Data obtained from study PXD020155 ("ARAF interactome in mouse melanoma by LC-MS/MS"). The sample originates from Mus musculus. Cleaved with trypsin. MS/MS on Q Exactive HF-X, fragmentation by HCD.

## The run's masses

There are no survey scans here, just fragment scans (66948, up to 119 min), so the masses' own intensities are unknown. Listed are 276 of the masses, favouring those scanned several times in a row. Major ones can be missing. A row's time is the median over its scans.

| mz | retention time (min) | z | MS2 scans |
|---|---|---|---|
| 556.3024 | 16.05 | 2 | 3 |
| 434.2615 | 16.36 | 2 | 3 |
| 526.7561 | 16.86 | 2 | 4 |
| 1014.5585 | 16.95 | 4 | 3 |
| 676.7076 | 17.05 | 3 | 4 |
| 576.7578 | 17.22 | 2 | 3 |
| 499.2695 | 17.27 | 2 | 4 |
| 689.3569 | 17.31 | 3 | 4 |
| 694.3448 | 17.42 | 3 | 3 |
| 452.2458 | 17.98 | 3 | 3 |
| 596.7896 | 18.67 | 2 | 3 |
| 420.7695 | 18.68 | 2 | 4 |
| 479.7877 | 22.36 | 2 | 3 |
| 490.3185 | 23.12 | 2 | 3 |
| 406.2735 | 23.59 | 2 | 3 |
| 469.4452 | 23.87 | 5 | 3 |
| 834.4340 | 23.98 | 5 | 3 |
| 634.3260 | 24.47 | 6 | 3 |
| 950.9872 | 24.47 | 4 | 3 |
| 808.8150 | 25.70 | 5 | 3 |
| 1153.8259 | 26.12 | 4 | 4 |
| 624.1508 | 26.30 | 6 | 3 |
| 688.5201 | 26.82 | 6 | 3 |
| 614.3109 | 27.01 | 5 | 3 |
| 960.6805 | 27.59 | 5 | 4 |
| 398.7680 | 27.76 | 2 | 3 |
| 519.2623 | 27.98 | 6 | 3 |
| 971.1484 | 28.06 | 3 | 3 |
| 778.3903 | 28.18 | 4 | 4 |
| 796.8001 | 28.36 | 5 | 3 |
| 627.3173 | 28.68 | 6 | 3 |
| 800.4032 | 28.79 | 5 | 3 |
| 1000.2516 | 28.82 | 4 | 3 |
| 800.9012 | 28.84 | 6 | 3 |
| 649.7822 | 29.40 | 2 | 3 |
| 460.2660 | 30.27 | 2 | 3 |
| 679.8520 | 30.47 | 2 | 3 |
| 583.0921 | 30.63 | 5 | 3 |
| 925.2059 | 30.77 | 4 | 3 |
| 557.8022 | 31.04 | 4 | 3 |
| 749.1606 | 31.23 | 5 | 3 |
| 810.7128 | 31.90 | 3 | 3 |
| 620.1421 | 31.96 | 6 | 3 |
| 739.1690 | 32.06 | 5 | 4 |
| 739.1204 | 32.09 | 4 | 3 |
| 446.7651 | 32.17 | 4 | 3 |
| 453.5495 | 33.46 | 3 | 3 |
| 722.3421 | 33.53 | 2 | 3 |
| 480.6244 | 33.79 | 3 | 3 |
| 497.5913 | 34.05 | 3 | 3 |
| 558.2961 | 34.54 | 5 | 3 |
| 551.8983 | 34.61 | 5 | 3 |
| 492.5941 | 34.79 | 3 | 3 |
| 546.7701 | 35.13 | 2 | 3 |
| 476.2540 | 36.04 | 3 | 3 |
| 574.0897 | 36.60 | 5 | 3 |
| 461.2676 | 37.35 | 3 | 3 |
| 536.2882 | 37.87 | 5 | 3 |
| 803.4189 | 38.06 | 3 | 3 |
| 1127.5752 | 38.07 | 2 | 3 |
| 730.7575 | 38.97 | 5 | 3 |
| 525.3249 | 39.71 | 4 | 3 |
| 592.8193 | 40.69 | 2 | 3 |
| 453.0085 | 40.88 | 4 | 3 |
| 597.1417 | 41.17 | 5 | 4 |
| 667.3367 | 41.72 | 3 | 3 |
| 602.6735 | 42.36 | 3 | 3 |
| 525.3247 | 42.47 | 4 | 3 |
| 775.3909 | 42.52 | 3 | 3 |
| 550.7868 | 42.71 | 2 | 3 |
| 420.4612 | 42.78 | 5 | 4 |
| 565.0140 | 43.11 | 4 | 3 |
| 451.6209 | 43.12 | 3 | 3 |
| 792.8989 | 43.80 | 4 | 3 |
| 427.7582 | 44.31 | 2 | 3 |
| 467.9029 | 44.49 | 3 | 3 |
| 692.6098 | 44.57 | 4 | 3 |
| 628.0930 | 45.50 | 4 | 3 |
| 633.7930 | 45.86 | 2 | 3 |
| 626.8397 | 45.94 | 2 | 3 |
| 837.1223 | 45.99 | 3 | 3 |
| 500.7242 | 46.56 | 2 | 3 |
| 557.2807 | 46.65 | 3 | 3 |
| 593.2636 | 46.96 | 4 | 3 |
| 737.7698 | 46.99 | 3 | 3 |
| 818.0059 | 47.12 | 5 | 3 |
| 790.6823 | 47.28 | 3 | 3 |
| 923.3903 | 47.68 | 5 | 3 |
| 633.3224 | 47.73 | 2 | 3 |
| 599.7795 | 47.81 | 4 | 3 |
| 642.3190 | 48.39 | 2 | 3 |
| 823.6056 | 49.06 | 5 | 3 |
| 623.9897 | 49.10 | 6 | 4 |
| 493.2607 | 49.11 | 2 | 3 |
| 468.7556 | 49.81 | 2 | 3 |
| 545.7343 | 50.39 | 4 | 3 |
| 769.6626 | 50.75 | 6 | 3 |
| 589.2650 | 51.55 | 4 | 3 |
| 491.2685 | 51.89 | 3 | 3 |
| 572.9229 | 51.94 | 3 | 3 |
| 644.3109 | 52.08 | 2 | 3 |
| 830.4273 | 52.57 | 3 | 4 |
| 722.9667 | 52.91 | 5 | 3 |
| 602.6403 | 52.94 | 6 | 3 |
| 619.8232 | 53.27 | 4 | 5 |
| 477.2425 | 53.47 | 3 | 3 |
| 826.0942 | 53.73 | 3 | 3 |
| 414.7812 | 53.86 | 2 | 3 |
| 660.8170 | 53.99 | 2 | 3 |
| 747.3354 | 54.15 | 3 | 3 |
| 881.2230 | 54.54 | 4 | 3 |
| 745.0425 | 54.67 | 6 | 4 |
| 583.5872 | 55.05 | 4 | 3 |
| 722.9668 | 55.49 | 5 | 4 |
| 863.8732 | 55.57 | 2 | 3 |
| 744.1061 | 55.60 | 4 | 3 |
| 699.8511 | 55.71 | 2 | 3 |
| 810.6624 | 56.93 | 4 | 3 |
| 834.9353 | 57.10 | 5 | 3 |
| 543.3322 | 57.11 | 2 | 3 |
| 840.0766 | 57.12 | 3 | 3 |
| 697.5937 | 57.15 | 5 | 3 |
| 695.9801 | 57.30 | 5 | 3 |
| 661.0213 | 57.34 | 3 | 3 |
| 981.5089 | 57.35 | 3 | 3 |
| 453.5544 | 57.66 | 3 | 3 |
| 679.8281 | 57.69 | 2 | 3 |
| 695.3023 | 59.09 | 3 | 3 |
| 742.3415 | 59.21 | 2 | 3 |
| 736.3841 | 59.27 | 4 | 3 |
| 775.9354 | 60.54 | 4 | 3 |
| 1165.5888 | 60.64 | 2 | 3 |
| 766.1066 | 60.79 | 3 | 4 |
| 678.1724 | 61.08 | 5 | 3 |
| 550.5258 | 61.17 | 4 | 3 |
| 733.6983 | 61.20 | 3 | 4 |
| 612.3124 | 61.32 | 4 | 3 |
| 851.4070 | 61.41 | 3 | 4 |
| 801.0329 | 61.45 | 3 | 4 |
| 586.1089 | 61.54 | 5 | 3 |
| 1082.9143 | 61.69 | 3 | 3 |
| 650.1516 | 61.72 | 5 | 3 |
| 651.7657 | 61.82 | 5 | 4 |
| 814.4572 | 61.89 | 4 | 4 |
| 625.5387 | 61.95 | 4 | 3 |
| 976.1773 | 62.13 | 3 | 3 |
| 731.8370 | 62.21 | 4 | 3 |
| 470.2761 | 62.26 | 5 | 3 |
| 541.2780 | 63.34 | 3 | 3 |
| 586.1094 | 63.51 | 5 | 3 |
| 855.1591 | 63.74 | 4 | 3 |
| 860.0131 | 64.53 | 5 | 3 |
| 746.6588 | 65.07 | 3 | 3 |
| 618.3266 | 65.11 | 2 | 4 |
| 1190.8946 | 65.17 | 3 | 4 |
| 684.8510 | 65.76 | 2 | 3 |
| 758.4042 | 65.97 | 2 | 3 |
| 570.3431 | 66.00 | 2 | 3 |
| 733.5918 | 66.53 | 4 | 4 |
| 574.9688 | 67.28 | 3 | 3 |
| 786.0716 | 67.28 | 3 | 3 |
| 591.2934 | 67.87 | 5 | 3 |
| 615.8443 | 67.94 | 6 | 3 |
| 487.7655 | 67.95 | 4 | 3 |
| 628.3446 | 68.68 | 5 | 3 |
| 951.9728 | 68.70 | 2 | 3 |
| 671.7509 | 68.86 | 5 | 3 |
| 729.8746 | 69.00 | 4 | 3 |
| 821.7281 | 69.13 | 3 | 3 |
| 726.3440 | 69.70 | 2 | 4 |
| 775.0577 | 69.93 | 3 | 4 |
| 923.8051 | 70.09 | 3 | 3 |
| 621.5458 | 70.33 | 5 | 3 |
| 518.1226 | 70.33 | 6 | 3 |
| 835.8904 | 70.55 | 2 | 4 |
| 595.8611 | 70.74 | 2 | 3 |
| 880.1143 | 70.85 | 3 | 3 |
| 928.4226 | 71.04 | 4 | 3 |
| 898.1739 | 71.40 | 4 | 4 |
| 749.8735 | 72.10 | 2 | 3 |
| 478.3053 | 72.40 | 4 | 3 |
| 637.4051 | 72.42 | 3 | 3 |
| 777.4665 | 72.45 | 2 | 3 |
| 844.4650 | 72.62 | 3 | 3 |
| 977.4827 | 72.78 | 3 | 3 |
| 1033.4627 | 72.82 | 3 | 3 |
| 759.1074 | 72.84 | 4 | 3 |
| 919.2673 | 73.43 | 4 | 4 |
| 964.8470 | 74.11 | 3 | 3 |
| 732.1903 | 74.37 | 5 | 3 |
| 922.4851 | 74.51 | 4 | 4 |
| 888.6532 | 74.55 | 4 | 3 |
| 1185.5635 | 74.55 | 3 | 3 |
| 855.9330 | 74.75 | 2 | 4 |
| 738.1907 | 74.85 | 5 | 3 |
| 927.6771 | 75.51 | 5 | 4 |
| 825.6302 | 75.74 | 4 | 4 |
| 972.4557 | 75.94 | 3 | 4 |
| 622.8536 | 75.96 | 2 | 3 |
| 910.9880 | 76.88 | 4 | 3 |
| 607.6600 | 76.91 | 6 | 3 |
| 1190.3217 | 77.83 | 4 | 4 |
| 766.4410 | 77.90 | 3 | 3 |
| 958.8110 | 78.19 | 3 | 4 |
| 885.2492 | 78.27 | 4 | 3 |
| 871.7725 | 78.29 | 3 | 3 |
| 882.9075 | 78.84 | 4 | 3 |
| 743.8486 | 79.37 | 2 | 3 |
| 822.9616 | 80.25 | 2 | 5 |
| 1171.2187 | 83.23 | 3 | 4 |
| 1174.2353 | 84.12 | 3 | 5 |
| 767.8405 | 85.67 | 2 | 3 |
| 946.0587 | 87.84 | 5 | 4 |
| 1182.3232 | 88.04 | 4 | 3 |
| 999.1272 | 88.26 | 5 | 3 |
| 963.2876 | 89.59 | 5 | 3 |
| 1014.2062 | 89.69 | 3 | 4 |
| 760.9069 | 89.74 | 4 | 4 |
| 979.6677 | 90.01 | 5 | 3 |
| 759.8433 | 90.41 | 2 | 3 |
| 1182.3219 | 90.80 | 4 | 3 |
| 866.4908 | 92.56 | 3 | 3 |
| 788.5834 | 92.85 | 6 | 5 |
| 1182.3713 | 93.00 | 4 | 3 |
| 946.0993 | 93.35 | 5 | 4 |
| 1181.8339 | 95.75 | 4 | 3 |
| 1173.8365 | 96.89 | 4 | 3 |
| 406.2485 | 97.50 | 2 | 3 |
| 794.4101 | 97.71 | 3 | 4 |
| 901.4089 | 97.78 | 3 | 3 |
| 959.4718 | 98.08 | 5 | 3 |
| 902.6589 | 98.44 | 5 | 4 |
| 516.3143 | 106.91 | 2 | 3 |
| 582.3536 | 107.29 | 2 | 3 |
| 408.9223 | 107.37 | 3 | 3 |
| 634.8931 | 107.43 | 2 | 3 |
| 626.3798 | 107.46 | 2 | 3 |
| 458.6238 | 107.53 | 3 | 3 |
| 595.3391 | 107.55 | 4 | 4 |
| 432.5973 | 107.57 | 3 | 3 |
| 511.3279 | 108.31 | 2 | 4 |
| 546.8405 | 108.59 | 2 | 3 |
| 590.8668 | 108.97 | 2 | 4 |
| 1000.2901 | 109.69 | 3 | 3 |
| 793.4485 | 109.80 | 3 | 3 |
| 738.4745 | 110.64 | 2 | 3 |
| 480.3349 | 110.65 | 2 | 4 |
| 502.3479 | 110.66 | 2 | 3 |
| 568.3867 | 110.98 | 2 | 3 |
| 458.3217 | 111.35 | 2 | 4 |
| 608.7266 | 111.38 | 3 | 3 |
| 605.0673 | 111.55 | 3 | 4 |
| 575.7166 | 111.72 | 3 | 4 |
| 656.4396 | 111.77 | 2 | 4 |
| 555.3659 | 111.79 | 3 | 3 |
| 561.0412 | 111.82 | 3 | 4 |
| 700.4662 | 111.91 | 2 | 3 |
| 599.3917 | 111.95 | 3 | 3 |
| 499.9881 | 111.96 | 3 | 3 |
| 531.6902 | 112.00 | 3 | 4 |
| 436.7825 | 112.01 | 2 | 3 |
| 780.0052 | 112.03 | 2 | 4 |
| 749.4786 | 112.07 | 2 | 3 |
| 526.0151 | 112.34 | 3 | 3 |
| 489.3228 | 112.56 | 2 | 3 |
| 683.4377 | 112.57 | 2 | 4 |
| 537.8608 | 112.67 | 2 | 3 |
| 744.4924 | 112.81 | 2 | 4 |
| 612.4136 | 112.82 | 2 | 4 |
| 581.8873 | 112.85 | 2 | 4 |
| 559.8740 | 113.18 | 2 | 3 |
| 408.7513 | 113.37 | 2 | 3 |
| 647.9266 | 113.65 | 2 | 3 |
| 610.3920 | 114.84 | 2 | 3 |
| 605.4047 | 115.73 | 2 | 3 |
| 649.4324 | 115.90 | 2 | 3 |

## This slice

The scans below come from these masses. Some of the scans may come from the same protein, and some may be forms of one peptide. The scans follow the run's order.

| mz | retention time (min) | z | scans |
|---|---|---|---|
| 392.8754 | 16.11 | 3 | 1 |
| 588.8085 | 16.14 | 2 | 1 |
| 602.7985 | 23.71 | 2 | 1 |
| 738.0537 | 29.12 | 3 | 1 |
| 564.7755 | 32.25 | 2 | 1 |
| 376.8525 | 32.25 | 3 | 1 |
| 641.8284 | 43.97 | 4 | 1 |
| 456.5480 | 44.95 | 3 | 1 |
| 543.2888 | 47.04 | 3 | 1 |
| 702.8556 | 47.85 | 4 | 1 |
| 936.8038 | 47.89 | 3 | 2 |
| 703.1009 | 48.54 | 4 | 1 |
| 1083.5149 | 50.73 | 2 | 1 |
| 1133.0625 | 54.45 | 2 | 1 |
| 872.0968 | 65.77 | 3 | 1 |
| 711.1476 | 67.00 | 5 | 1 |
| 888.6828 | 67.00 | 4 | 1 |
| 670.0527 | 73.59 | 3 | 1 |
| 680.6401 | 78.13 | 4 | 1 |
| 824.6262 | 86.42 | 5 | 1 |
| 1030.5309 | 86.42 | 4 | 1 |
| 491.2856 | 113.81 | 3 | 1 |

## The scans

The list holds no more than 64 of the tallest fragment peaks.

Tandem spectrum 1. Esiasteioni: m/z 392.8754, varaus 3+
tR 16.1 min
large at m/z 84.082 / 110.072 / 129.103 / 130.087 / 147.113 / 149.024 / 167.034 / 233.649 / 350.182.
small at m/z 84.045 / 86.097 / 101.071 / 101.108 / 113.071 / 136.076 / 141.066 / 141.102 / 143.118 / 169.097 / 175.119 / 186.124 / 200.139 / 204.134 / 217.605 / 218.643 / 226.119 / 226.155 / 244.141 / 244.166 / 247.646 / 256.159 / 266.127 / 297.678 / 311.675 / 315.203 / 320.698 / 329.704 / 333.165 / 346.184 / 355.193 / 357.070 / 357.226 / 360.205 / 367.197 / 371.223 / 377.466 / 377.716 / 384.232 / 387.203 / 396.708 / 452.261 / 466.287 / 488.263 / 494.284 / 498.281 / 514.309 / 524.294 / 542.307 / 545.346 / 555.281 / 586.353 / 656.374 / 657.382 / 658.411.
Fragment matches: 147.113 is y1 +K, 204.134 is y2 +G, 367.197 is y3 +Y, 555.281 is y5 +ST, 244.141 is b2 +SR, 357.226 is b3 +I, 494.284 is b4 +H, 247.646 is b4²⁺, 311.675 is b5²⁺ +Q, 355.193 is b6²⁺ +S, 129.103 is y1-H2O, 130.087 is y1-NH3, 186.124 is y2-H2O, 333.165 is y6-H2O²⁺, 346.184 is b6-H2O²⁺, 396.708 is b7-H2O²⁺, 466.287 is a4, 387.203 is prec-NH3³⁺, 84.045 is Q-NH3 immonium, 84.082 is K-NH3 immonium, 86.097 is L/I immonium, 101.071 is Q immonium, 101.108 is K immonium, 110.072 is H immonium, 136.076 is Y immonium
Likeliest peptide: SRIHQSTYGK - very strong
From: Protein HIRA (Hira, Q61666)

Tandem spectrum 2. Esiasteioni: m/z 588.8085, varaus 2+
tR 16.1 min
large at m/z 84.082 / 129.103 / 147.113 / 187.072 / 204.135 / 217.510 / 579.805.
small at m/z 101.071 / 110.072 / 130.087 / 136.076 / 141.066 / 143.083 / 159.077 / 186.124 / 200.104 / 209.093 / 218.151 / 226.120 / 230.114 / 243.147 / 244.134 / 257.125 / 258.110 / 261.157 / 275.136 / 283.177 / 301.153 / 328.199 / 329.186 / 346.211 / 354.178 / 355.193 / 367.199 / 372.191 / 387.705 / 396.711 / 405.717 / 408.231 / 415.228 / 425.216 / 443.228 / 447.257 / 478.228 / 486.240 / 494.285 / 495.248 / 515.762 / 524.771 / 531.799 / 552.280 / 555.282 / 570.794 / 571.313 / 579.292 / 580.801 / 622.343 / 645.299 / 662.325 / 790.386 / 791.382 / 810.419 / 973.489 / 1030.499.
The same neutral mass as scan 1, at another charge and at about the same time. Shared peaks include that scan's b4, b6²⁺, y1, y2, y3 and y5.
Fragment matches: 147.113 is y1 +K, 204.135 is y2 +G, 367.199 is y3 +Y, 555.282 is y5 +ST, 494.285 is b4, 622.343 is b5 +Q, 355.193 is b6²⁺ +S, 810.419 is b7 +T, 405.717 is b7²⁺, 973.489 is b8 +Y, 1030.499 is b9 +G, 515.762 is b9²⁺, 129.103 is y1-H2O, 130.087 is y1-NH3, 186.124 is y2-H2O, 396.711 is b7-H2O²⁺, 579.805 is prec-H2O²⁺, 84.082 is K-NH3 immonium, 101.071 is Q immonium, 110.072 is H immonium, 136.076 is Y immonium
Likeliest peptide: SRIHQSTYGK - very strong
From: Protein HIRA (Hira, Q61666)

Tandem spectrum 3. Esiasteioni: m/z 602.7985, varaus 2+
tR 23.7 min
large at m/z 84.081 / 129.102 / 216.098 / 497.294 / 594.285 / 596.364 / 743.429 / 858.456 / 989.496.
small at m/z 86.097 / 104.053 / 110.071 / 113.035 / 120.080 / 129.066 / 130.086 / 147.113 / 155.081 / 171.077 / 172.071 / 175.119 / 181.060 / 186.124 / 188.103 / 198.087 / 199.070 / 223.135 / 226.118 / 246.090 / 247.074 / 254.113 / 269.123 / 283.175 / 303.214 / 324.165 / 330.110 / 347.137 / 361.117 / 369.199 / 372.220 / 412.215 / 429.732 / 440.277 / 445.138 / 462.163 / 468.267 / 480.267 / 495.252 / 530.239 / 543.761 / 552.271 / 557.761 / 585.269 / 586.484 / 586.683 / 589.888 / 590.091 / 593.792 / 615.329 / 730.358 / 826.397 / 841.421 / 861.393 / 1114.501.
Fragment matches: 147.113 is y1 +K, 303.214 is y2 +R, 440.277 is y3 +H, 497.294 is y4 +G, 596.364 is y5 +V, 743.429 is y6 +F, 372.220 is y6²⁺, 858.456 is y7 +D, 429.732 is y7²⁺, 989.496 is y8 +M, 495.252 is y8²⁺, 552.271 is y9²⁺ +N, 216.098 is b2 +TN, 347.137 is b3 +M, 462.163 is b4 +D, 129.102 is y1-H2O, 130.086 is y1-NH3, 480.267 is y4-NH3, 841.421 is y7-NH3, 543.761 is y9-NH3²⁺, 198.087 is b2-H2O, 199.070 is b2-NH3, 330.110 is b3-NH3, 445.138 is b4-NH3, 188.103 is a2, 593.792 is prec-H2O²⁺, 594.285 is prec-NH3²⁺, 246.090 is internal-NM, 247.074 is internal-MD, 361.117 is internal-NMD, 84.081 is K-NH3 immonium, 104.053 is M immonium, 110.071 is H immonium, 120.080 is F immonium
Likeliest peptide: TNMDFVGHRK - very strong
From: Protein HIRA (Hira, Q61666)

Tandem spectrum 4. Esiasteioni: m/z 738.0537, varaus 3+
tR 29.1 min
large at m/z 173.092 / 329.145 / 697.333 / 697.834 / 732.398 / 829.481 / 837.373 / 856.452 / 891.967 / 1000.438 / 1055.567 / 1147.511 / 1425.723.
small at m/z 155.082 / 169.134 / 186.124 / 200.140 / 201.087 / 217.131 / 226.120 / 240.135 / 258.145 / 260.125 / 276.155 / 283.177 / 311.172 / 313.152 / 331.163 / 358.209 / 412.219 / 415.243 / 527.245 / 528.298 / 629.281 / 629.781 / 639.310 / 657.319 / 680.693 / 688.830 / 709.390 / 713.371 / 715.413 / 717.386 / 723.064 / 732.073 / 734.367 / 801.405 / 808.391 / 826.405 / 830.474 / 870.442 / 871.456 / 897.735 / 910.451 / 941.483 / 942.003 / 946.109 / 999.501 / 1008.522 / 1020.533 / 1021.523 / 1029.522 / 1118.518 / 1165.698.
Fragment matches: 829.481 is y7, 415.243 is y7²⁺, 1055.567 is y9 +PE, 528.298 is y9²⁺, 1425.723 is y13, 713.371 is y13²⁺, 856.452 is y16²⁺ +GKT, 891.967 is y17²⁺ +A, 941.483 is y18²⁺ +V, 1020.533 is y20²⁺ +SA, 680.693 is y20³⁺, 173.092 is b2 +TA, 260.125 is b3 +S, 331.163 is b4 +A, 999.501 is b11, 358.209 is y6-NH3²⁺, 155.082 is b2-H2O, 313.152 is b4-H2O, 412.219 is b5-H2O, 240.135 is internal-SAV-H2O, 258.145 is internal-SAV
Likeliest peptide: TASAVAGKTPDASPEPKDQTLK - strong
From: 26S proteasome non-ATPase regulatory subunit 1 (Psmd1, Q3TXS7)

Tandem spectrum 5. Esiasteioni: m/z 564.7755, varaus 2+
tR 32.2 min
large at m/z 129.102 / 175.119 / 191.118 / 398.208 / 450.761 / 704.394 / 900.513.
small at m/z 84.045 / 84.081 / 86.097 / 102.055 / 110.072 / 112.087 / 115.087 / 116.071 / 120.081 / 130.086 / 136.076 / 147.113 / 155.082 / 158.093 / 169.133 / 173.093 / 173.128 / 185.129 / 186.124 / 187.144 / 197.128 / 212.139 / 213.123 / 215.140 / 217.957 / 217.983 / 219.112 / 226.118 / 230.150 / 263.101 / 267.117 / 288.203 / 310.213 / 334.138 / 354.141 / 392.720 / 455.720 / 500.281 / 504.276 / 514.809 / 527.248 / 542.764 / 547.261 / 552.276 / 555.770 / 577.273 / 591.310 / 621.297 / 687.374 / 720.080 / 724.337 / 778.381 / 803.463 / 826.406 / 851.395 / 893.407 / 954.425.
Fragment matches: 175.119 is y1 +R, 552.276 is y4 +FTE, 398.208 is y6²⁺ +SR, 455.720 is y7²⁺ +D, 219.112 is b2 +AF, 334.138 is b3 +D, 577.273 is b5 +SR, 724.337 is b6 +F, 954.425 is b8 +TE, 158.093 is y1-NH3, 778.381 is y6-NH3, 893.407 is y7-NH3, 191.118 is a2, 555.770 is prec-H2O²⁺, 84.045 is E-H2O immonium, 102.055 is E immonium, 112.087 is R-NH3 immonium, 120.081 is F immonium
Likeliest peptide: AFDSRFTER - very strong
From: Protein HIRA (Hira, Q61666)

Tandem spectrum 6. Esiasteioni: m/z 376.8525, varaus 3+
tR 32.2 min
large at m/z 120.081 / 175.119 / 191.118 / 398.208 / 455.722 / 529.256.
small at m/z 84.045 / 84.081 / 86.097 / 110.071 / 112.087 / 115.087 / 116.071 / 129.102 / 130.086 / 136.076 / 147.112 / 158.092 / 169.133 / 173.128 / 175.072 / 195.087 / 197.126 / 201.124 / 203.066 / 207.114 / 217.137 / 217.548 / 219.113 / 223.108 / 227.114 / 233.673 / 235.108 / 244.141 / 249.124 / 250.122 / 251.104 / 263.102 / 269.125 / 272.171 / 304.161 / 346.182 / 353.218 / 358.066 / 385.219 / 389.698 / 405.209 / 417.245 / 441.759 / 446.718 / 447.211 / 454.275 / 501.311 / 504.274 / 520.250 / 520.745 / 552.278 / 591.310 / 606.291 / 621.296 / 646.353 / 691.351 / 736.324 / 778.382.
The same neutral mass as scan 5, at another charge and at about the same time. The peaks in common include scan 5's b2, y1, y4, y6²⁺ and y7²⁺.
Fragment matches: 175.119 is y1 +R, 304.161 is y2 +E, 405.209 is y3 +T, 552.278 is y4 +F, 398.208 is y6²⁺ +SR, 455.722 is y7²⁺ +D, 529.256 is y8²⁺ +F, 219.113 is b2 +AF, 158.092 is y1-NH3, 691.351 is y5-NH3, 346.182 is y5-NH3²⁺, 778.382 is y6-NH3, 389.698 is y6-NH3²⁺, 446.718 is y7-H2O²⁺, 447.211 is y7-NH3²⁺, 520.250 is y8-H2O²⁺, 520.745 is y8-NH3²⁺, 191.118 is a2, 175.072 is internal-DS-CO, 203.066 is internal-DS, 235.108 is internal-FD-CO, 244.141 is internal-SR, 249.124 is internal-FT, 263.102 is internal-FD, 84.045 is E-H2O immonium, 112.087 is R-NH3 immonium, 120.081 is F immonium
Likeliest peptide: AFDSRFTER - very strong
From: Protein HIRA (Hira, Q61666)

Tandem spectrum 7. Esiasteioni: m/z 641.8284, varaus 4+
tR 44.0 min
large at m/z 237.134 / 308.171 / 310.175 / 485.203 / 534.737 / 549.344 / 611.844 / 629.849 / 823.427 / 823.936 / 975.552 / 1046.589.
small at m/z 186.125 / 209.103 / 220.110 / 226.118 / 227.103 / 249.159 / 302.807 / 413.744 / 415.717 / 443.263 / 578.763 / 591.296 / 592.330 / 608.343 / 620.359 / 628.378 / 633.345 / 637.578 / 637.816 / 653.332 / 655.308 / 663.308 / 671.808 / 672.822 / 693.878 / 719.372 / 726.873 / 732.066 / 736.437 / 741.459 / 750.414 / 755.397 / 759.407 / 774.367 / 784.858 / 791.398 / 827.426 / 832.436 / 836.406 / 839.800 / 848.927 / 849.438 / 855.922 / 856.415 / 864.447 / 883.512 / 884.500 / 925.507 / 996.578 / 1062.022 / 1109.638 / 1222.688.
Fragment matches: 310.175 is y2 +YK, 608.343 is y5 +QAV, 736.437 is y6 +K, 883.512 is y7 +F, 996.578 is y8 +L, 1222.688 is y10 +PE, 611.844 is y10²⁺, 726.873 is y12²⁺ +DD, 791.398 is y13²⁺ +E, 855.922 is y14²⁺ +E, 443.263 is b4, 755.397 is b7 +PTN, 671.808 is b12²⁺, 784.858 is b14²⁺ +PE, 663.308 is b12-NH3²⁺, 637.578 is prec-NH3⁴⁺
Likeliest peptide: KEGKPTNVEEDDPELFKQAVYK - very strong
From: DnaJ homolog subfamily C member 8 (Dnajc8, Q6NZB0)

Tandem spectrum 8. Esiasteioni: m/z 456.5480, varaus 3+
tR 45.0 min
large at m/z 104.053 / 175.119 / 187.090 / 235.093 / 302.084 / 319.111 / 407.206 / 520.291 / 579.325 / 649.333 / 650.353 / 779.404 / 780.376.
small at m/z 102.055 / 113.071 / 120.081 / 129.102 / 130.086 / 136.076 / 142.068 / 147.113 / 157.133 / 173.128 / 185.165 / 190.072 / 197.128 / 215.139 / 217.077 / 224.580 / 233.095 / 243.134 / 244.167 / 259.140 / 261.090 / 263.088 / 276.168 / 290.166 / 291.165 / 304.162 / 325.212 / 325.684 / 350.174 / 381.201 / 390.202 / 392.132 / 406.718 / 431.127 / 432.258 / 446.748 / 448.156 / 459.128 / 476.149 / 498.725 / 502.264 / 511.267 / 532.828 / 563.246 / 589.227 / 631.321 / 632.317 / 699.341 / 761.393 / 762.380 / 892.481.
Fragment matches: no ion series assigned
Likeliest peptide: unknown
Some peaks fit a peptide that may have been co-isolated: MMEIMTR (2+, m/z 456.21): 175.119 is y1, 263.088 is b2, 276.168 is y2, 392.132 is b3, 407.206 is y3, 520.291 is y4, 649.333 is y5, 780.376 is y6

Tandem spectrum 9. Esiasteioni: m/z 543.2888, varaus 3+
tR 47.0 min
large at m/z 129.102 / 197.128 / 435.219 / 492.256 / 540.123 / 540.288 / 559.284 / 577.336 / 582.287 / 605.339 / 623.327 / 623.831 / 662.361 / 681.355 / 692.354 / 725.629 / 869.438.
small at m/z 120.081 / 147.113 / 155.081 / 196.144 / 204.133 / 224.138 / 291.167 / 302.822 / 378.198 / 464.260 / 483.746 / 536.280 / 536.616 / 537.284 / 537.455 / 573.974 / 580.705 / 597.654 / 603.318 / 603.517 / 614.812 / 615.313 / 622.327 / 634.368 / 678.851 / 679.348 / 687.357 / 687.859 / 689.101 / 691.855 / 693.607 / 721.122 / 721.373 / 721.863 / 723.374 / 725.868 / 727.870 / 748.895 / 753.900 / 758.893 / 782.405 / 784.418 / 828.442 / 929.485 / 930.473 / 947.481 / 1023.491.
Fragment matches: 147.113 is y1 +K, 204.133 is y2 +G, 291.167 is y3 +S, 378.198 is y4 +S, 435.219 is y5 +G, 582.287 is y6 +F, 681.355 is y7 +V, 782.405 is y8 +T, 869.438 is y9 +S, 483.746 is y10²⁺ +P, 492.256 is b4, 605.339 is b5 +I, 662.361 is b6 +G, 129.102 is y1-H2O, 691.855 is y14-H2O²⁺, 828.442 is b8-H2O, 929.485 is b9-H2O, 930.473 is b9-NH3, 464.260 is a4, 634.368 is a6, 537.284 is prec-H2O³⁺, 155.081 is internal-GP, 120.081 is F immonium
Likeliest peptide: RATYIGPSTVFGSSGK - very strong
From: Protein HIRA (Hira, Q61666)

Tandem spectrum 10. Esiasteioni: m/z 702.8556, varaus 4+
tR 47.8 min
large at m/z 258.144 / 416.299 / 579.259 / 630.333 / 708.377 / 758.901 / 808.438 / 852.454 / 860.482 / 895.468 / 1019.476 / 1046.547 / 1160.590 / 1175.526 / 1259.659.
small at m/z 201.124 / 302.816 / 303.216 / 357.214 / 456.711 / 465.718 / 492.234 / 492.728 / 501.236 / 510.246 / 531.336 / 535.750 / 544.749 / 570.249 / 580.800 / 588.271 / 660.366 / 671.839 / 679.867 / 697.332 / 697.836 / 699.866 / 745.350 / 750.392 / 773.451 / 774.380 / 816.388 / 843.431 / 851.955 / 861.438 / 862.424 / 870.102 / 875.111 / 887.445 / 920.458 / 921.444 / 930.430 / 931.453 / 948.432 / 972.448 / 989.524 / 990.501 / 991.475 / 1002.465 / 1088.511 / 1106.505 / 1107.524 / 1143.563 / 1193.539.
Fragment matches: 303.216 is y2 +RK, 416.299 is y3 +I, 660.366 is y5 +ED, 773.451 is y6 +L, 860.482 is y7 +S, 989.524 is y8 +E, 1046.547 is y9 +G, 1160.590 is y10 +N, 580.800 is y10²⁺, 1259.659 is y11 +V, 630.333 is y11²⁺, 679.867 is y12²⁺ +V, 708.377 is y13²⁺ +G, 758.901 is y14²⁺ +T, 808.438 is y15²⁺ +V, 851.955 is y16²⁺ +S, 895.468 is y17²⁺ +S, 875.111 is y25³⁺, 774.380 is b7, 948.432 is b9 +SS, 1019.476 is b10 +A, 510.246 is b10²⁺, 1106.505 is b11 +S, 1193.539 is b12 +S, 697.332 is b14²⁺ +VT, 1143.563 is y10-NH3, 699.866 is y13-NH3²⁺, 750.392 is y14-NH3²⁺, 843.431 is y16-NH3²⁺, 930.430 is b9-H2O, 465.718 is b9-H2O²⁺, 501.236 is b10-H2O²⁺, 544.749 is b11-H2O²⁺, 1175.526 is b12-H2O, 588.271 is b12-H2O²⁺, 991.475 is a10, 201.124 is internal-VT, 258.144 is internal-VTG, 357.214 is internal-VTGV, 697.836 is b14²⁺ M+1, 852.454 is y16²⁺ M+1
Likeliest peptide: NATTRETSSASSVTGVVNGESLEDIRK - very strong
From: Protein HIRA (Hira, Q61666)

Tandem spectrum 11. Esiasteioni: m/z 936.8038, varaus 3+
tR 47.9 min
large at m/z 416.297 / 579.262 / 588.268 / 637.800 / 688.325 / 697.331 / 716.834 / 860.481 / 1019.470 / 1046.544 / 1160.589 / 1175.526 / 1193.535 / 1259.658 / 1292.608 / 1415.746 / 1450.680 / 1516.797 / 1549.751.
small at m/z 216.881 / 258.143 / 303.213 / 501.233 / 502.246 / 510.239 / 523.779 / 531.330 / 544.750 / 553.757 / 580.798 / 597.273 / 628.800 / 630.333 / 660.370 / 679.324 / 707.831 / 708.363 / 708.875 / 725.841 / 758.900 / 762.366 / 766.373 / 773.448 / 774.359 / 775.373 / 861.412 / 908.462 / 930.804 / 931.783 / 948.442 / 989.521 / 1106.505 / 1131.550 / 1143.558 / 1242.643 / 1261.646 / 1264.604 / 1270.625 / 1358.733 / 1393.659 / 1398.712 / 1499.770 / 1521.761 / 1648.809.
Same neutral mass as scan 10, at another charge and at about the same time. Recurring here: scan 10's y7, y8, y9, y10, y10²⁺, y11, y11²⁺ and y14²⁺.
Fragment matches: 303.213 is y2 +RK, 416.297 is y3 +I, 531.330 is y4 +D, 660.370 is y5 +E, 773.448 is y6 +L, 860.481 is y7 +S, 989.521 is y8 +E, 1046.544 is y9 +G, 523.779 is y9²⁺, 1160.589 is y10 +N, 580.798 is y10²⁺, 1259.658 is y11 +V, 630.333 is y11²⁺, 1358.733 is y12 +V, 1415.746 is y13 +G, 1516.797 is y14 +T, 758.900 is y14²⁺, 1261.646 is y24²⁺, 861.412 is b8, 948.442 is b9 +S, 1019.470 is b10 +A, 510.239 is b10²⁺, 1106.505 is b11 +S, 553.757 is b11²⁺, 1193.535 is b12 +S, 597.273 is b12²⁺, 1292.608 is b13 +V, 1393.659 is b14 +T, 697.331 is b14²⁺, 1450.680 is b15 +G, 725.841 is b15²⁺, 1549.751 is b16 +V, 775.373 is b16²⁺, 1648.809 is b17 +V, 1143.558 is y10-NH3, 1242.643 is y11-NH3, 1398.712 is y13-NH3, 1499.770 is y14-NH3, 501.233 is b10-H2O²⁺, 544.750 is b11-H2O²⁺, 1175.526 is b12-H2O, 588.268 is b12-H2O²⁺, 637.800 is b13-H2O²⁺, 688.325 is b14-H2O²⁺, 716.834 is b15-H2O²⁺, 766.373 is b16-H2O²⁺, 1264.604 is a13, 930.804 is prec-H2O³⁺, 258.143 is internal-VTG
Likeliest peptide: NATTRETSSASSVTGVVNGESLEDIRK - very strong
From: Protein HIRA (Hira, Q61666)

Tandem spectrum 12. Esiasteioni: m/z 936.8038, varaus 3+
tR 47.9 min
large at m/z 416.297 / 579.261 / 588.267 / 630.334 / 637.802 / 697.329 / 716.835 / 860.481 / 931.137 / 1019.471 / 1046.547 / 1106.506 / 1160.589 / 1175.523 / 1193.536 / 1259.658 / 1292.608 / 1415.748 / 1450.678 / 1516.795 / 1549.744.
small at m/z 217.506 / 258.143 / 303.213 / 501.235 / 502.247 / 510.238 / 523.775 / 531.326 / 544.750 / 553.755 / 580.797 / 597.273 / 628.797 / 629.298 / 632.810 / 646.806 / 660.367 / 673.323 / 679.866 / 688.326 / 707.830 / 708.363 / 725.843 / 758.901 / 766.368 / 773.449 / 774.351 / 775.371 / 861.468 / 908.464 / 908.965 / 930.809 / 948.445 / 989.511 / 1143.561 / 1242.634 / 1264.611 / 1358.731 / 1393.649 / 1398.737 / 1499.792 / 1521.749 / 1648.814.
The same precursor as scan 11 and at about the same time. The peaks in common include scan 11's y10, y10²⁺, y11, y11²⁺, y12, y13, y14 and y14²⁺.
Fragment matches: 303.213 is y2 +RK, 416.297 is y3 +I, 531.326 is y4 +D, 660.367 is y5 +E, 773.449 is y6 +L, 860.481 is y7 +S, 1046.547 is y9 +GE, 523.775 is y9²⁺, 1160.589 is y10 +N, 580.797 is y10²⁺, 1259.658 is y11 +V, 630.334 is y11²⁺, 1358.731 is y12 +V, 679.866 is y12²⁺, 1415.748 is y13 +G, 1516.795 is y14 +T, 758.901 is y14²⁺, 673.323 is b6, 948.445 is b9 +TSS, 1019.471 is b10 +A, 510.238 is b10²⁺, 1106.506 is b11 +S, 553.755 is b11²⁺, 1193.536 is b12 +S, 597.273 is b12²⁺, 1292.608 is b13 +V, 646.806 is b13²⁺, 1393.649 is b14 +T, 697.329 is b14²⁺, 1450.678 is b15 +G, 725.843 is b15²⁺, 1549.744 is b16 +V, 775.371 is b16²⁺, 1648.814 is b17 +V, 1143.561 is y10-NH3, 1242.634 is y11-NH3, 501.235 is b10-H2O²⁺, 544.750 is b11-H2O²⁺, 1175.523 is b12-H2O, 588.267 is b12-H2O²⁺, 637.802 is b13-H2O²⁺, 688.326 is b14-H2O²⁺, 716.835 is b15-H2O²⁺, 766.368 is b16-H2O²⁺, 1264.611 is a13, 1521.749 is a16, 930.809 is prec-H2O³⁺, 931.137 is prec-NH3³⁺, 258.143 is internal-VTG
Likeliest peptide: NATTRETSSASSVTGVVNGESLEDIRK - very strong
From: Protein HIRA (Hira, Q61666)

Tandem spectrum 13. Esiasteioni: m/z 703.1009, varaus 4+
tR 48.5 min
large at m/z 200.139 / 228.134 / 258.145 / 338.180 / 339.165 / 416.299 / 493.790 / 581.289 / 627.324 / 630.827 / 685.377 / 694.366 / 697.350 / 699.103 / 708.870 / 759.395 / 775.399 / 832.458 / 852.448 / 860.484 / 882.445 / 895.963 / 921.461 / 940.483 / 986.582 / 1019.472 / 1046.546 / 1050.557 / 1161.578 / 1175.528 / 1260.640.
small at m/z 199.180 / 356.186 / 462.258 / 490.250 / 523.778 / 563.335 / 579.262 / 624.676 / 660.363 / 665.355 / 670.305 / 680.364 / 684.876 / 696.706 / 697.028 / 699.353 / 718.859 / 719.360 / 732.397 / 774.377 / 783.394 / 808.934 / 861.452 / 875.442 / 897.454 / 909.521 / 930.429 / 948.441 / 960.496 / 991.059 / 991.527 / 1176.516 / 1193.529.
Relative to scan 10, this peptide measures about 0.98 Da heavier. Shared peaks include scan 10's b7, b9, b10, b12, y3, y5, y7 and y9. Shifted by that mass, divided by the ion's charge: scan 10's y10 to 1161.578, y10²⁺ to 581.289, y11 to 1260.640, y11²⁺ to 630.827, y12²⁺ to 680.364.
Fragment matches: 416.299 is y3 +IRK, 660.363 is y5 +ED, 860.484 is y7 +SL, 1046.546 is y9 +GE, 523.778 is y9²⁺, 1161.578 is y10 +N[Deamidated], 581.289 is y10²⁺, 1260.640 is y11 +V, 630.827 is y11²⁺, 680.364 is y12²⁺ +V, 708.870 is y13²⁺ +G, 759.395 is y14²⁺ +T, 808.934 is y15²⁺ +V, 852.448 is y16²⁺ +S, 895.963 is y17²⁺ +S, 875.442 is y25³⁺, 774.377 is b7, 948.441 is b9 +SS, 1019.472 is b10 +A, 1193.529 is b12 +SS, 200.139 is y3-NH3²⁺, 930.429 is b9-H2O, 1175.528 is b12-H2O, 1176.516 is b12-NH3, 258.145 is internal-VTG
Likeliest peptide: NATTRETSSASSVTGVVN[Deamidated]GESLEDIRK - very strong
From: Protein HIRA (Hira, Q61666)

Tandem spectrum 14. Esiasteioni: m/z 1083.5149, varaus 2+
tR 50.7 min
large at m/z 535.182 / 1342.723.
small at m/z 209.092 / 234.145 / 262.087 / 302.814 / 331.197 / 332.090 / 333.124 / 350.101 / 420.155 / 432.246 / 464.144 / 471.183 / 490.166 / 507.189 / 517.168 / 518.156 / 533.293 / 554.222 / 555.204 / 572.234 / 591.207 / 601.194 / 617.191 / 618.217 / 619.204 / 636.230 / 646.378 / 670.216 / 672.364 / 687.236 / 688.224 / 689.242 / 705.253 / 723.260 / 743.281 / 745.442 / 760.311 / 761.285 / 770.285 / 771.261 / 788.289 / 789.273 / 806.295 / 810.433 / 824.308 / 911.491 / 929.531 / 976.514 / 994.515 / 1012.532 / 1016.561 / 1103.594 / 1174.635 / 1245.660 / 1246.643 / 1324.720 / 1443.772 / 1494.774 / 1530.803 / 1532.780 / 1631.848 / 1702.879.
Fragment matches: 234.145 is y2 +SK, 331.197 is y3 +P, 432.246 is y4 +T, 533.293 is y5 +T, 646.378 is y6 +L, 745.442 is y7 +V, 929.531 is y9 +PS, 1016.561 is y10 +S, 1103.594 is y11 +S, 1174.635 is y12 +A, 1245.660 is y13 +A, 1342.723 is y14 +P, 1443.772 is y15 +T, 1530.803 is y16 +S, 1631.848 is y17 +T, 1702.879 is y18 +A, 350.101 is b3 +DSM[Oxidation], 464.144 is b4 +N, 535.182 is b5 +A, 636.230 is b6 +T, 723.260 is b7 +S, 824.308 is b8 +T, 1324.720 is y14-H2O, 332.090 is b3-H2O, 471.183 is b5-CH4SO, 517.168 is b5-H2O, 518.156 is b5-NH3, 572.234 is b6-CH4SO, 618.217 is b6-H2O, 619.204 is b6-NH3, 705.253 is b7-H2O, 760.311 is b8-CH4SO, 806.295 is b8-H2O, 507.189 is a5, 262.087 is internal-M[Oxidation]N, 333.124 is internal-M[Oxidation]NA, 420.155 is internal-SM[Oxidation]NA
Likeliest peptide: DSM[Oxidation]NATSTPAASSPSVLTTPSK - very strong
From: Protein HIRA (Hira, Q61666)

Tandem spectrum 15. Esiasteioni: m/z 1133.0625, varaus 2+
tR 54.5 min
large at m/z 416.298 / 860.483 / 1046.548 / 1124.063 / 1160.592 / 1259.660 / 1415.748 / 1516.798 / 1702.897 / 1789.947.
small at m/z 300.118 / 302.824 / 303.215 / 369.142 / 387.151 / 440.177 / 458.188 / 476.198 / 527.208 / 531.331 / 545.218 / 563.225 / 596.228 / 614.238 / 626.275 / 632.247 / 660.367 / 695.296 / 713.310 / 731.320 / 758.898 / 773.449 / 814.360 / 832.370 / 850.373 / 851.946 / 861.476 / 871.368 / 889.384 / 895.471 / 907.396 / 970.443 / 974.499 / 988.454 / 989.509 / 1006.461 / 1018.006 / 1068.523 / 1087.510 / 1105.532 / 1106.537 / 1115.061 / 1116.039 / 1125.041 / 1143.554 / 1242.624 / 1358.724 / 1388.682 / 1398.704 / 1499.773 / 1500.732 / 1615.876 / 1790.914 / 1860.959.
Against scan 11, this peptide measures about 543.28 Da lighter. The peaks in common include that scan's y8, y9, y10, y11, y12, y13, y14 and y14²⁺. Shifted by that mass: scan 11's b10 to 476.198 (b5 here), b11 to 563.225 (b6 here), b14 to 850.373 (b9 here), b15 to 907.396 (b10 here), b16 to 1006.461 (b11 here).
Fragment matches: 303.215 is y2 +RK, 416.298 is y3 +I, 531.331 is y4 +D, 660.367 is y5 +E, 773.449 is y6 +L, 860.483 is y7 +S, 989.509 is y8 +E, 1046.548 is y9 +G, 1160.592 is y10 +N, 1259.660 is y11 +V, 1358.724 is y12 +V, 1415.748 is y13 +G, 1516.798 is y14 +T, 758.898 is y14²⁺, 1615.876 is y15 +V, 1702.897 is y16 +S, 851.946 is y16²⁺, 1789.947 is y17 +S, 895.471 is y17²⁺, 1860.959 is y18 +A, 974.499 is y19²⁺ +S, 1018.006 is y20²⁺ +S, 1068.523 is y21²⁺ +T, 476.198 is b5, 563.225 is b6 +S, 850.373 is b9 +SVT, 907.396 is b10 +G, 1006.461 is b11 +V, 1105.532 is b12 +V, 1143.554 is y10-NH3, 1242.624 is y11-NH3, 1398.704 is y13-NH3, 1499.773 is y14-NH3, 300.118 is b3-H2O, 387.151 is b4-H2O, 458.188 is b5-H2O, 545.218 is b6-H2O, 632.247 is b7-H2O, 731.320 is b8-H2O, 832.370 is b9-H2O, 889.384 is b10-H2O, 988.454 is b11-H2O, 1087.510 is b12-H2O, 1124.063 is prec-H2O²⁺, 1106.537 is b12 M+1
Likeliest peptide: ETSSASSVTGVVNGESLEDIRK - very strong
From: Protein HIRA (Hira, Q61666)

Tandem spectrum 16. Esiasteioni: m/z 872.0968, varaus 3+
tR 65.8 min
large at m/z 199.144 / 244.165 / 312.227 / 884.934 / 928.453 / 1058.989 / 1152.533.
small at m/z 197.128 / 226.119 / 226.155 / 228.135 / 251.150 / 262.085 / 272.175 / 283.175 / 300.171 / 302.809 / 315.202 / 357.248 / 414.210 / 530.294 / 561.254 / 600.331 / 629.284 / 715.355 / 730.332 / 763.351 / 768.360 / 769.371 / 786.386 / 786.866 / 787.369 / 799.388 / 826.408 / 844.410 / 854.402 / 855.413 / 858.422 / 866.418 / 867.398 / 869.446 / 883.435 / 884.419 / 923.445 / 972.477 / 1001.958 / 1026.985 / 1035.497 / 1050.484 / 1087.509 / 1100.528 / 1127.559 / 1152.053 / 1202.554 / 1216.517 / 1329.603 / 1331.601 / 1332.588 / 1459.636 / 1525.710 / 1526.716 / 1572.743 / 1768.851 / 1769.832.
Fragment matches: 244.165 is y2 +PK, 357.248 is y3 +I, 600.331 is y5 +EN, 715.355 is y6 +D, 1087.509 is y9 +DEK, 1202.554 is y10 +D, 1331.601 is y11 +E, 1459.636 is y12 +Q, 730.332 is y12²⁺, 1572.743 is y13 +L, 786.866 is y13²⁺, 1768.851 is y15 +PV, 884.934 is y15²⁺, 928.453 is y16²⁺ +S, 1001.958 is y17²⁺ +M[Oxidation], 1058.989 is y18²⁺ +N, 199.144 is b2 +VV, 312.227 is b3 +I, 226.155 is y2-H2O, 1026.985 is y18-CH4SO²⁺, 1050.484 is y18-NH3²⁺, 866.418 is prec-NH3³⁺, 197.128 is internal-PV, 228.135 is internal-NI, 262.085 is internal-NM[Oxidation], 272.175 is internal-IW-CO, 300.171 is internal-IW, 414.210 is internal-IWN, 787.369 is y13²⁺ M+1
Likeliest peptide: VVIWNM[Oxidation]SPVLQEDDEKDENIPK - very strong
From: Protein HIRA (Hira, Q61666)

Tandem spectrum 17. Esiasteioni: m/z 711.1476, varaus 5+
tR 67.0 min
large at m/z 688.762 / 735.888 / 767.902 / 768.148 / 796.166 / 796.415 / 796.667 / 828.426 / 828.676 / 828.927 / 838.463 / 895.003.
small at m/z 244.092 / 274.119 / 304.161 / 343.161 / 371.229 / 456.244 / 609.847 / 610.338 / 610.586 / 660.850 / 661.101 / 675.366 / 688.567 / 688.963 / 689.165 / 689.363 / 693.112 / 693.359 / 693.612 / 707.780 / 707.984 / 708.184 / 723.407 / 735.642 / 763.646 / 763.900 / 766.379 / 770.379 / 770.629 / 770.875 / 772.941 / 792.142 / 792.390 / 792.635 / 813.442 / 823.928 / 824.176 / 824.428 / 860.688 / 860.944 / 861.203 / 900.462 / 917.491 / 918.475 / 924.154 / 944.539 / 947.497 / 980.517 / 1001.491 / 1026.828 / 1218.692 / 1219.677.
Fragment matches: 675.366 is y5, 917.491 is y7 +IE, 900.462 is y16²⁺, 1001.491 is y18²⁺ +AM, 766.379 is y21³⁺ +SAH, 1026.828 is y28³⁺
Likeliest peptide: LSWSPDGHYLVSAHAMNNSGPTAQIIEREGWK - weak
From: Protein HIRA (Hira, Q61666), if the peptide is right

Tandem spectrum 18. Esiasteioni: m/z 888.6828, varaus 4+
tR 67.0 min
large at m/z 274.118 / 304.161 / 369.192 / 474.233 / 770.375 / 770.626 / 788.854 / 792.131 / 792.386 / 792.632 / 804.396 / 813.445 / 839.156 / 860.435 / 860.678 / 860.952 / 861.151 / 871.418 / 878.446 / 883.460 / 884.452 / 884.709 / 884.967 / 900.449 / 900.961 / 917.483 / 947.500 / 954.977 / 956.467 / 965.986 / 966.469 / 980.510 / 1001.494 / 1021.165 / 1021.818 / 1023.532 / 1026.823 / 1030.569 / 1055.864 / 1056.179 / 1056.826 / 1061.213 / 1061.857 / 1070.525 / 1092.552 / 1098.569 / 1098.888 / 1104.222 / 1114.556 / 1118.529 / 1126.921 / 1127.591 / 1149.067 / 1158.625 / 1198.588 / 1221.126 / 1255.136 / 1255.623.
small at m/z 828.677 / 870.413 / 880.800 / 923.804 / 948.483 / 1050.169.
Fragment matches: 804.396 is y6, 917.483 is y7 +I, 1030.569 is y8 +I, 1158.625 is y9 +Q, 900.449 is y16²⁺, 965.986 is y17²⁺ +M, 1001.494 is y18²⁺ +A, 1149.067 is y21²⁺ +SAH, 1198.588 is y22²⁺ +V, 1255.136 is y23²⁺ +L, 1026.823 is y28³⁺, 1055.864 is y29³⁺ +S, 792.131 is y29⁴⁺, 474.233 is b4, 1255.623 is b11, 369.192 is b3-H2O, 792.386 is y29⁴⁺ M+1, 792.632 is y29⁴⁺ M+2
Likeliest peptide: LSWSPDGHYLVSAHAMNNSGPTAQIIEREGWK - strong
From: Protein HIRA (Hira, Q61666)

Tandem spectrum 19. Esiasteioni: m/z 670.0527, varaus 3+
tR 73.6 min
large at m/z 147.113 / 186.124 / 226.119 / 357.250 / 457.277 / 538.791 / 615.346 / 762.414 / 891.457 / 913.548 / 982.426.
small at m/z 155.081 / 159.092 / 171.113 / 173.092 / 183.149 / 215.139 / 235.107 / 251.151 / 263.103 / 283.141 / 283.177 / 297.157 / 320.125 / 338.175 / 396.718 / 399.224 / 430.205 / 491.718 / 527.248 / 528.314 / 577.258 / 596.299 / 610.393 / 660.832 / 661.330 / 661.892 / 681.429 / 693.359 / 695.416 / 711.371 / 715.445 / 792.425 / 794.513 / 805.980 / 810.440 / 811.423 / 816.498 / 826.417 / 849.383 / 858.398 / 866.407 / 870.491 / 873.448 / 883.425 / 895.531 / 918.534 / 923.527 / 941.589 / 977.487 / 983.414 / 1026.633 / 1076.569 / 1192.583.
Fragment matches: 147.113 is y1 +K, 715.445 is y6, 816.498 is y7 +T, 913.548 is y8 +P, 457.277 is y8²⁺, 1026.633 is y9 +I, 805.980 is y15²⁺, 918.534 is y18²⁺ +PGA, 173.092 is b2 +AT, 528.314 is y4-NH3, 895.531 is y8-H2O, 155.081 is b2-H2O, 226.119 is internal-PGA, 399.224 is internal-PSLT
Likeliest peptide: ATPGAPSLTSVIPTAVERLK - strong
From: Protein HIRA (Hira, Q61666)

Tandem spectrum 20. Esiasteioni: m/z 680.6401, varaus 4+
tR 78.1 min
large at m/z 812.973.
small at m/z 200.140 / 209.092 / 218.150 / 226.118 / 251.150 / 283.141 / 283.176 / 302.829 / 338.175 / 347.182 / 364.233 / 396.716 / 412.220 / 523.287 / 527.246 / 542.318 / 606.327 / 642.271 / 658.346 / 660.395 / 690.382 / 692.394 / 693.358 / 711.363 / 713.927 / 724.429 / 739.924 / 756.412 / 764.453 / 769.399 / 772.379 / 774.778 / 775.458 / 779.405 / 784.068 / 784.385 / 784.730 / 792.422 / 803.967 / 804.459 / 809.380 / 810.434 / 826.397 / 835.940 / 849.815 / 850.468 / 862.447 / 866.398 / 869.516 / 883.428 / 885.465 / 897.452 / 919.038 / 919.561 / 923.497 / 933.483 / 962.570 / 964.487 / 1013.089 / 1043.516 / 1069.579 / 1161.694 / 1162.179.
Fragment matches: 713.927 is y12²⁺, 764.453 is y13²⁺ +T, 812.973 is y14²⁺ +P, 542.318 is y14³⁺, 869.516 is y15²⁺ +I, 919.038 is y16²⁺ +V, 962.570 is y17²⁺ +S, 1013.089 is y18²⁺ +T, 1161.694 is y21²⁺ +PSL, 774.778 is y21³⁺, 849.815 is y24³⁺ +PGA, 803.967 is y14-H2O²⁺, 804.459 is y14-NH3²⁺, 226.118 is internal-PGA, 523.287 is internal-PGAPSL
Likeliest peptide: ATPGAPSLTSVIPTAVERLKEQNLVK - strong
From: Protein HIRA (Hira, Q61666)

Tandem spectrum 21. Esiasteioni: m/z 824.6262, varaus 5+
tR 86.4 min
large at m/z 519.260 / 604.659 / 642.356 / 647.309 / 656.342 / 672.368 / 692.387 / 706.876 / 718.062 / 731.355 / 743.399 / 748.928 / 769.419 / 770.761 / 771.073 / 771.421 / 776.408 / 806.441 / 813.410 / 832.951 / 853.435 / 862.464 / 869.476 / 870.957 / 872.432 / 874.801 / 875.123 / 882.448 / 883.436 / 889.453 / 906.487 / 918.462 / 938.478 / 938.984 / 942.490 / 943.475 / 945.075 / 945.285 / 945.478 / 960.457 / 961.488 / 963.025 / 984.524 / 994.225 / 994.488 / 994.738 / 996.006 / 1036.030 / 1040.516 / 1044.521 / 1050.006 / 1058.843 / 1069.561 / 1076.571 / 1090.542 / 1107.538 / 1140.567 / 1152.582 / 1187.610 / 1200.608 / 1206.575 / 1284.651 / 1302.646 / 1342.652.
Fragment matches: 862.464 is y7, 1090.542 is y9 +EV, 1187.610 is y10 +P, 1302.646 is y11 +D, 882.448 is b15²⁺, 938.984 is b16²⁺ +L, 996.006 is b17²⁺ +N, 1044.521 is b18²⁺ +P, 743.399 is y6-H2O, 1284.651 is y11-H2O, 869.476 is y15-H2O²⁺, 1036.030 is b18-NH3²⁺
Likeliest peptide: NQIERLTRPGSSYFNLNPFEVLQIDPEVTDEEIKK - weak
From: DnaJ homolog subfamily C member 8 (Dnajc8, Q6NZB0), if the peptide is right

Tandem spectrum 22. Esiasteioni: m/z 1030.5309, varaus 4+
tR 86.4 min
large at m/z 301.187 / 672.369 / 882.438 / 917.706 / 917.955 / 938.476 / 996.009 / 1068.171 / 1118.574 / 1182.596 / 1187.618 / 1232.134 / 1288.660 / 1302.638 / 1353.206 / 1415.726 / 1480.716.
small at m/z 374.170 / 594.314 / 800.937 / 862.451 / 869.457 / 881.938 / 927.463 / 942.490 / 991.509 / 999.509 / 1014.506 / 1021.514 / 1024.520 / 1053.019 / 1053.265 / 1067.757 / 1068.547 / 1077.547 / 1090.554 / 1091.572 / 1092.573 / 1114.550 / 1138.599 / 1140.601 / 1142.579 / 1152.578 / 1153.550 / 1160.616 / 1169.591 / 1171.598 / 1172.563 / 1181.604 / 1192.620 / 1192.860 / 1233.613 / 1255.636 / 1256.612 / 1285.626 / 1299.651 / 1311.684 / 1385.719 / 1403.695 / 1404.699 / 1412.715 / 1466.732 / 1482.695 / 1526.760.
Fragment matches: 862.451 is y7, 1090.554 is y9 +EV, 1187.618 is y10 +P, 594.314 is y10²⁺, 1302.638 is y11 +D, 1415.726 is y12 +I, 927.463 is y23³⁺, 882.438 is b15²⁺, 996.009 is b17²⁺ +LN, 1182.596 is b20²⁺ +PFE, 1232.134 is b21²⁺ +V, 1288.660 is b22²⁺ +L, 1466.732 is b25²⁺ +QID, 1169.591 is y10-H2O, 1285.626 is y11-NH3, 1526.760 is y13-NH3, 869.457 is y15-H2O²⁺, 374.170 is internal-PFE
Likeliest peptide: NQIERLTRPGSSYFNLNPFEVLQIDPEVTDEEIKK - strong
From: DnaJ homolog subfamily C member 8 (Dnajc8, Q6NZB0)

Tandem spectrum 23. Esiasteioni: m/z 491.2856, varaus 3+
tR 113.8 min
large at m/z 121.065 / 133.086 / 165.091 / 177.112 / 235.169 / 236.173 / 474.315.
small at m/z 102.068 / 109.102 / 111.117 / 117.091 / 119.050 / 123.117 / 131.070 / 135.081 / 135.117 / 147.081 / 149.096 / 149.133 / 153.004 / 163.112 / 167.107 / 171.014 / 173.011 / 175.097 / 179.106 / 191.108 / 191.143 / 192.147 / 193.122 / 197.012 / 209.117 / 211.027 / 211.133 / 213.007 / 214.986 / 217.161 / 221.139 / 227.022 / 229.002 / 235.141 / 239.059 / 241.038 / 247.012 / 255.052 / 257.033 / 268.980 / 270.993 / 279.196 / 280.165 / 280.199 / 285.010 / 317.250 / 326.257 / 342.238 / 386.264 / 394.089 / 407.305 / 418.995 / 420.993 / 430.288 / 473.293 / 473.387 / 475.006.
Fragment matches: no ion series assigned
Likeliest peptide: unidentified

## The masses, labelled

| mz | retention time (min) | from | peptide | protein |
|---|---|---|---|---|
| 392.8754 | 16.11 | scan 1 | SRIHQSTYGK | Hira |
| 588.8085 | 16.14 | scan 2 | SRIHQSTYGK | Hira |
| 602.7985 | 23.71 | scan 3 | TNMDFVGHRK | Hira |
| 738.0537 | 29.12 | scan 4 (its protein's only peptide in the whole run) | TASAVAGKTPDASPEPKDQTLK | Psmd1 (rests on one peptide) |
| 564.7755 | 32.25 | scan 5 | AFDSRFTER | Hira |
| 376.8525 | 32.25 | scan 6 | AFDSRFTER | Hira |
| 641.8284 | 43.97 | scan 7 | KEGKPTNVEEDDPELFKQAVYK | Dnajc8 |
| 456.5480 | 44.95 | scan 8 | unassigned | - |
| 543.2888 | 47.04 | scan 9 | RATYIGPSTVFGSSGK | Hira |
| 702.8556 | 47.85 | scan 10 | NATTRETSSASSVTGVVNGESLEDIRK | Hira |
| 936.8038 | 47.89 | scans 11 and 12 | NATTRETSSASSVTGVVNGESLEDIRK | Hira |
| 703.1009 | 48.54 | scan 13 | NATTRETSSASSVTGVVN[Deamidated]GESLEDIRK | Hira |
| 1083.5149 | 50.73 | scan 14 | DSM[Oxidation]NATSTPAASSPSVLTTPSK | Hira |
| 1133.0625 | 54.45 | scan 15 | ETSSASSVTGVVNGESLEDIRK | Hira |
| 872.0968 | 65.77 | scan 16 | VVIWNM[Oxidation]SPVLQEDDEKDENIPK | Hira |
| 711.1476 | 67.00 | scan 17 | LSWSPDGHYLVSAHAMNNSGPTAQIIEREGWK (uncertain) | Hira, if the peptide is right |
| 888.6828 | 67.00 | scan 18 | LSWSPDGHYLVSAHAMNNSGPTAQIIEREGWK | Hira |
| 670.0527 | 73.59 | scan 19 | ATPGAPSLTSVIPTAVERLK | Hira |
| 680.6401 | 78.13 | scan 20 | ATPGAPSLTSVIPTAVERLKEQNLVK | Hira |
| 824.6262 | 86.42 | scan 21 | NQIERLTRPGSSYFNLNPFEVLQIDPEVTDEEIKK (uncertain) | Dnajc8, if the peptide is right |
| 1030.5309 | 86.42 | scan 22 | NQIERLTRPGSSYFNLNPFEVLQIDPEVTDEEIKK | Dnajc8 |
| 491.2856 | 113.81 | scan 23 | unassigned | - |

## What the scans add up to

- Scans 1, 2, 3, 5, 6, 9, 10, 11, 12, 13, 14, 15, 16, 18, 19 and 20: 11 peptides of Protein HIRA (Hira, Q61666). These scans cover residues 40-61, 99-114, 228-269, 372-381, 417-443, 536-557, 563-571 and 574-599 of its 1015 residues. Scan 17 may belong here too.
- Scans 7 and 22: 2 peptides of DnaJ homolog subfamily C member 8 (Dnajc8, Q6NZB0). These scans cover residues 41-75 and 143-164 of its 253 residues. Scan 21 may belong here too.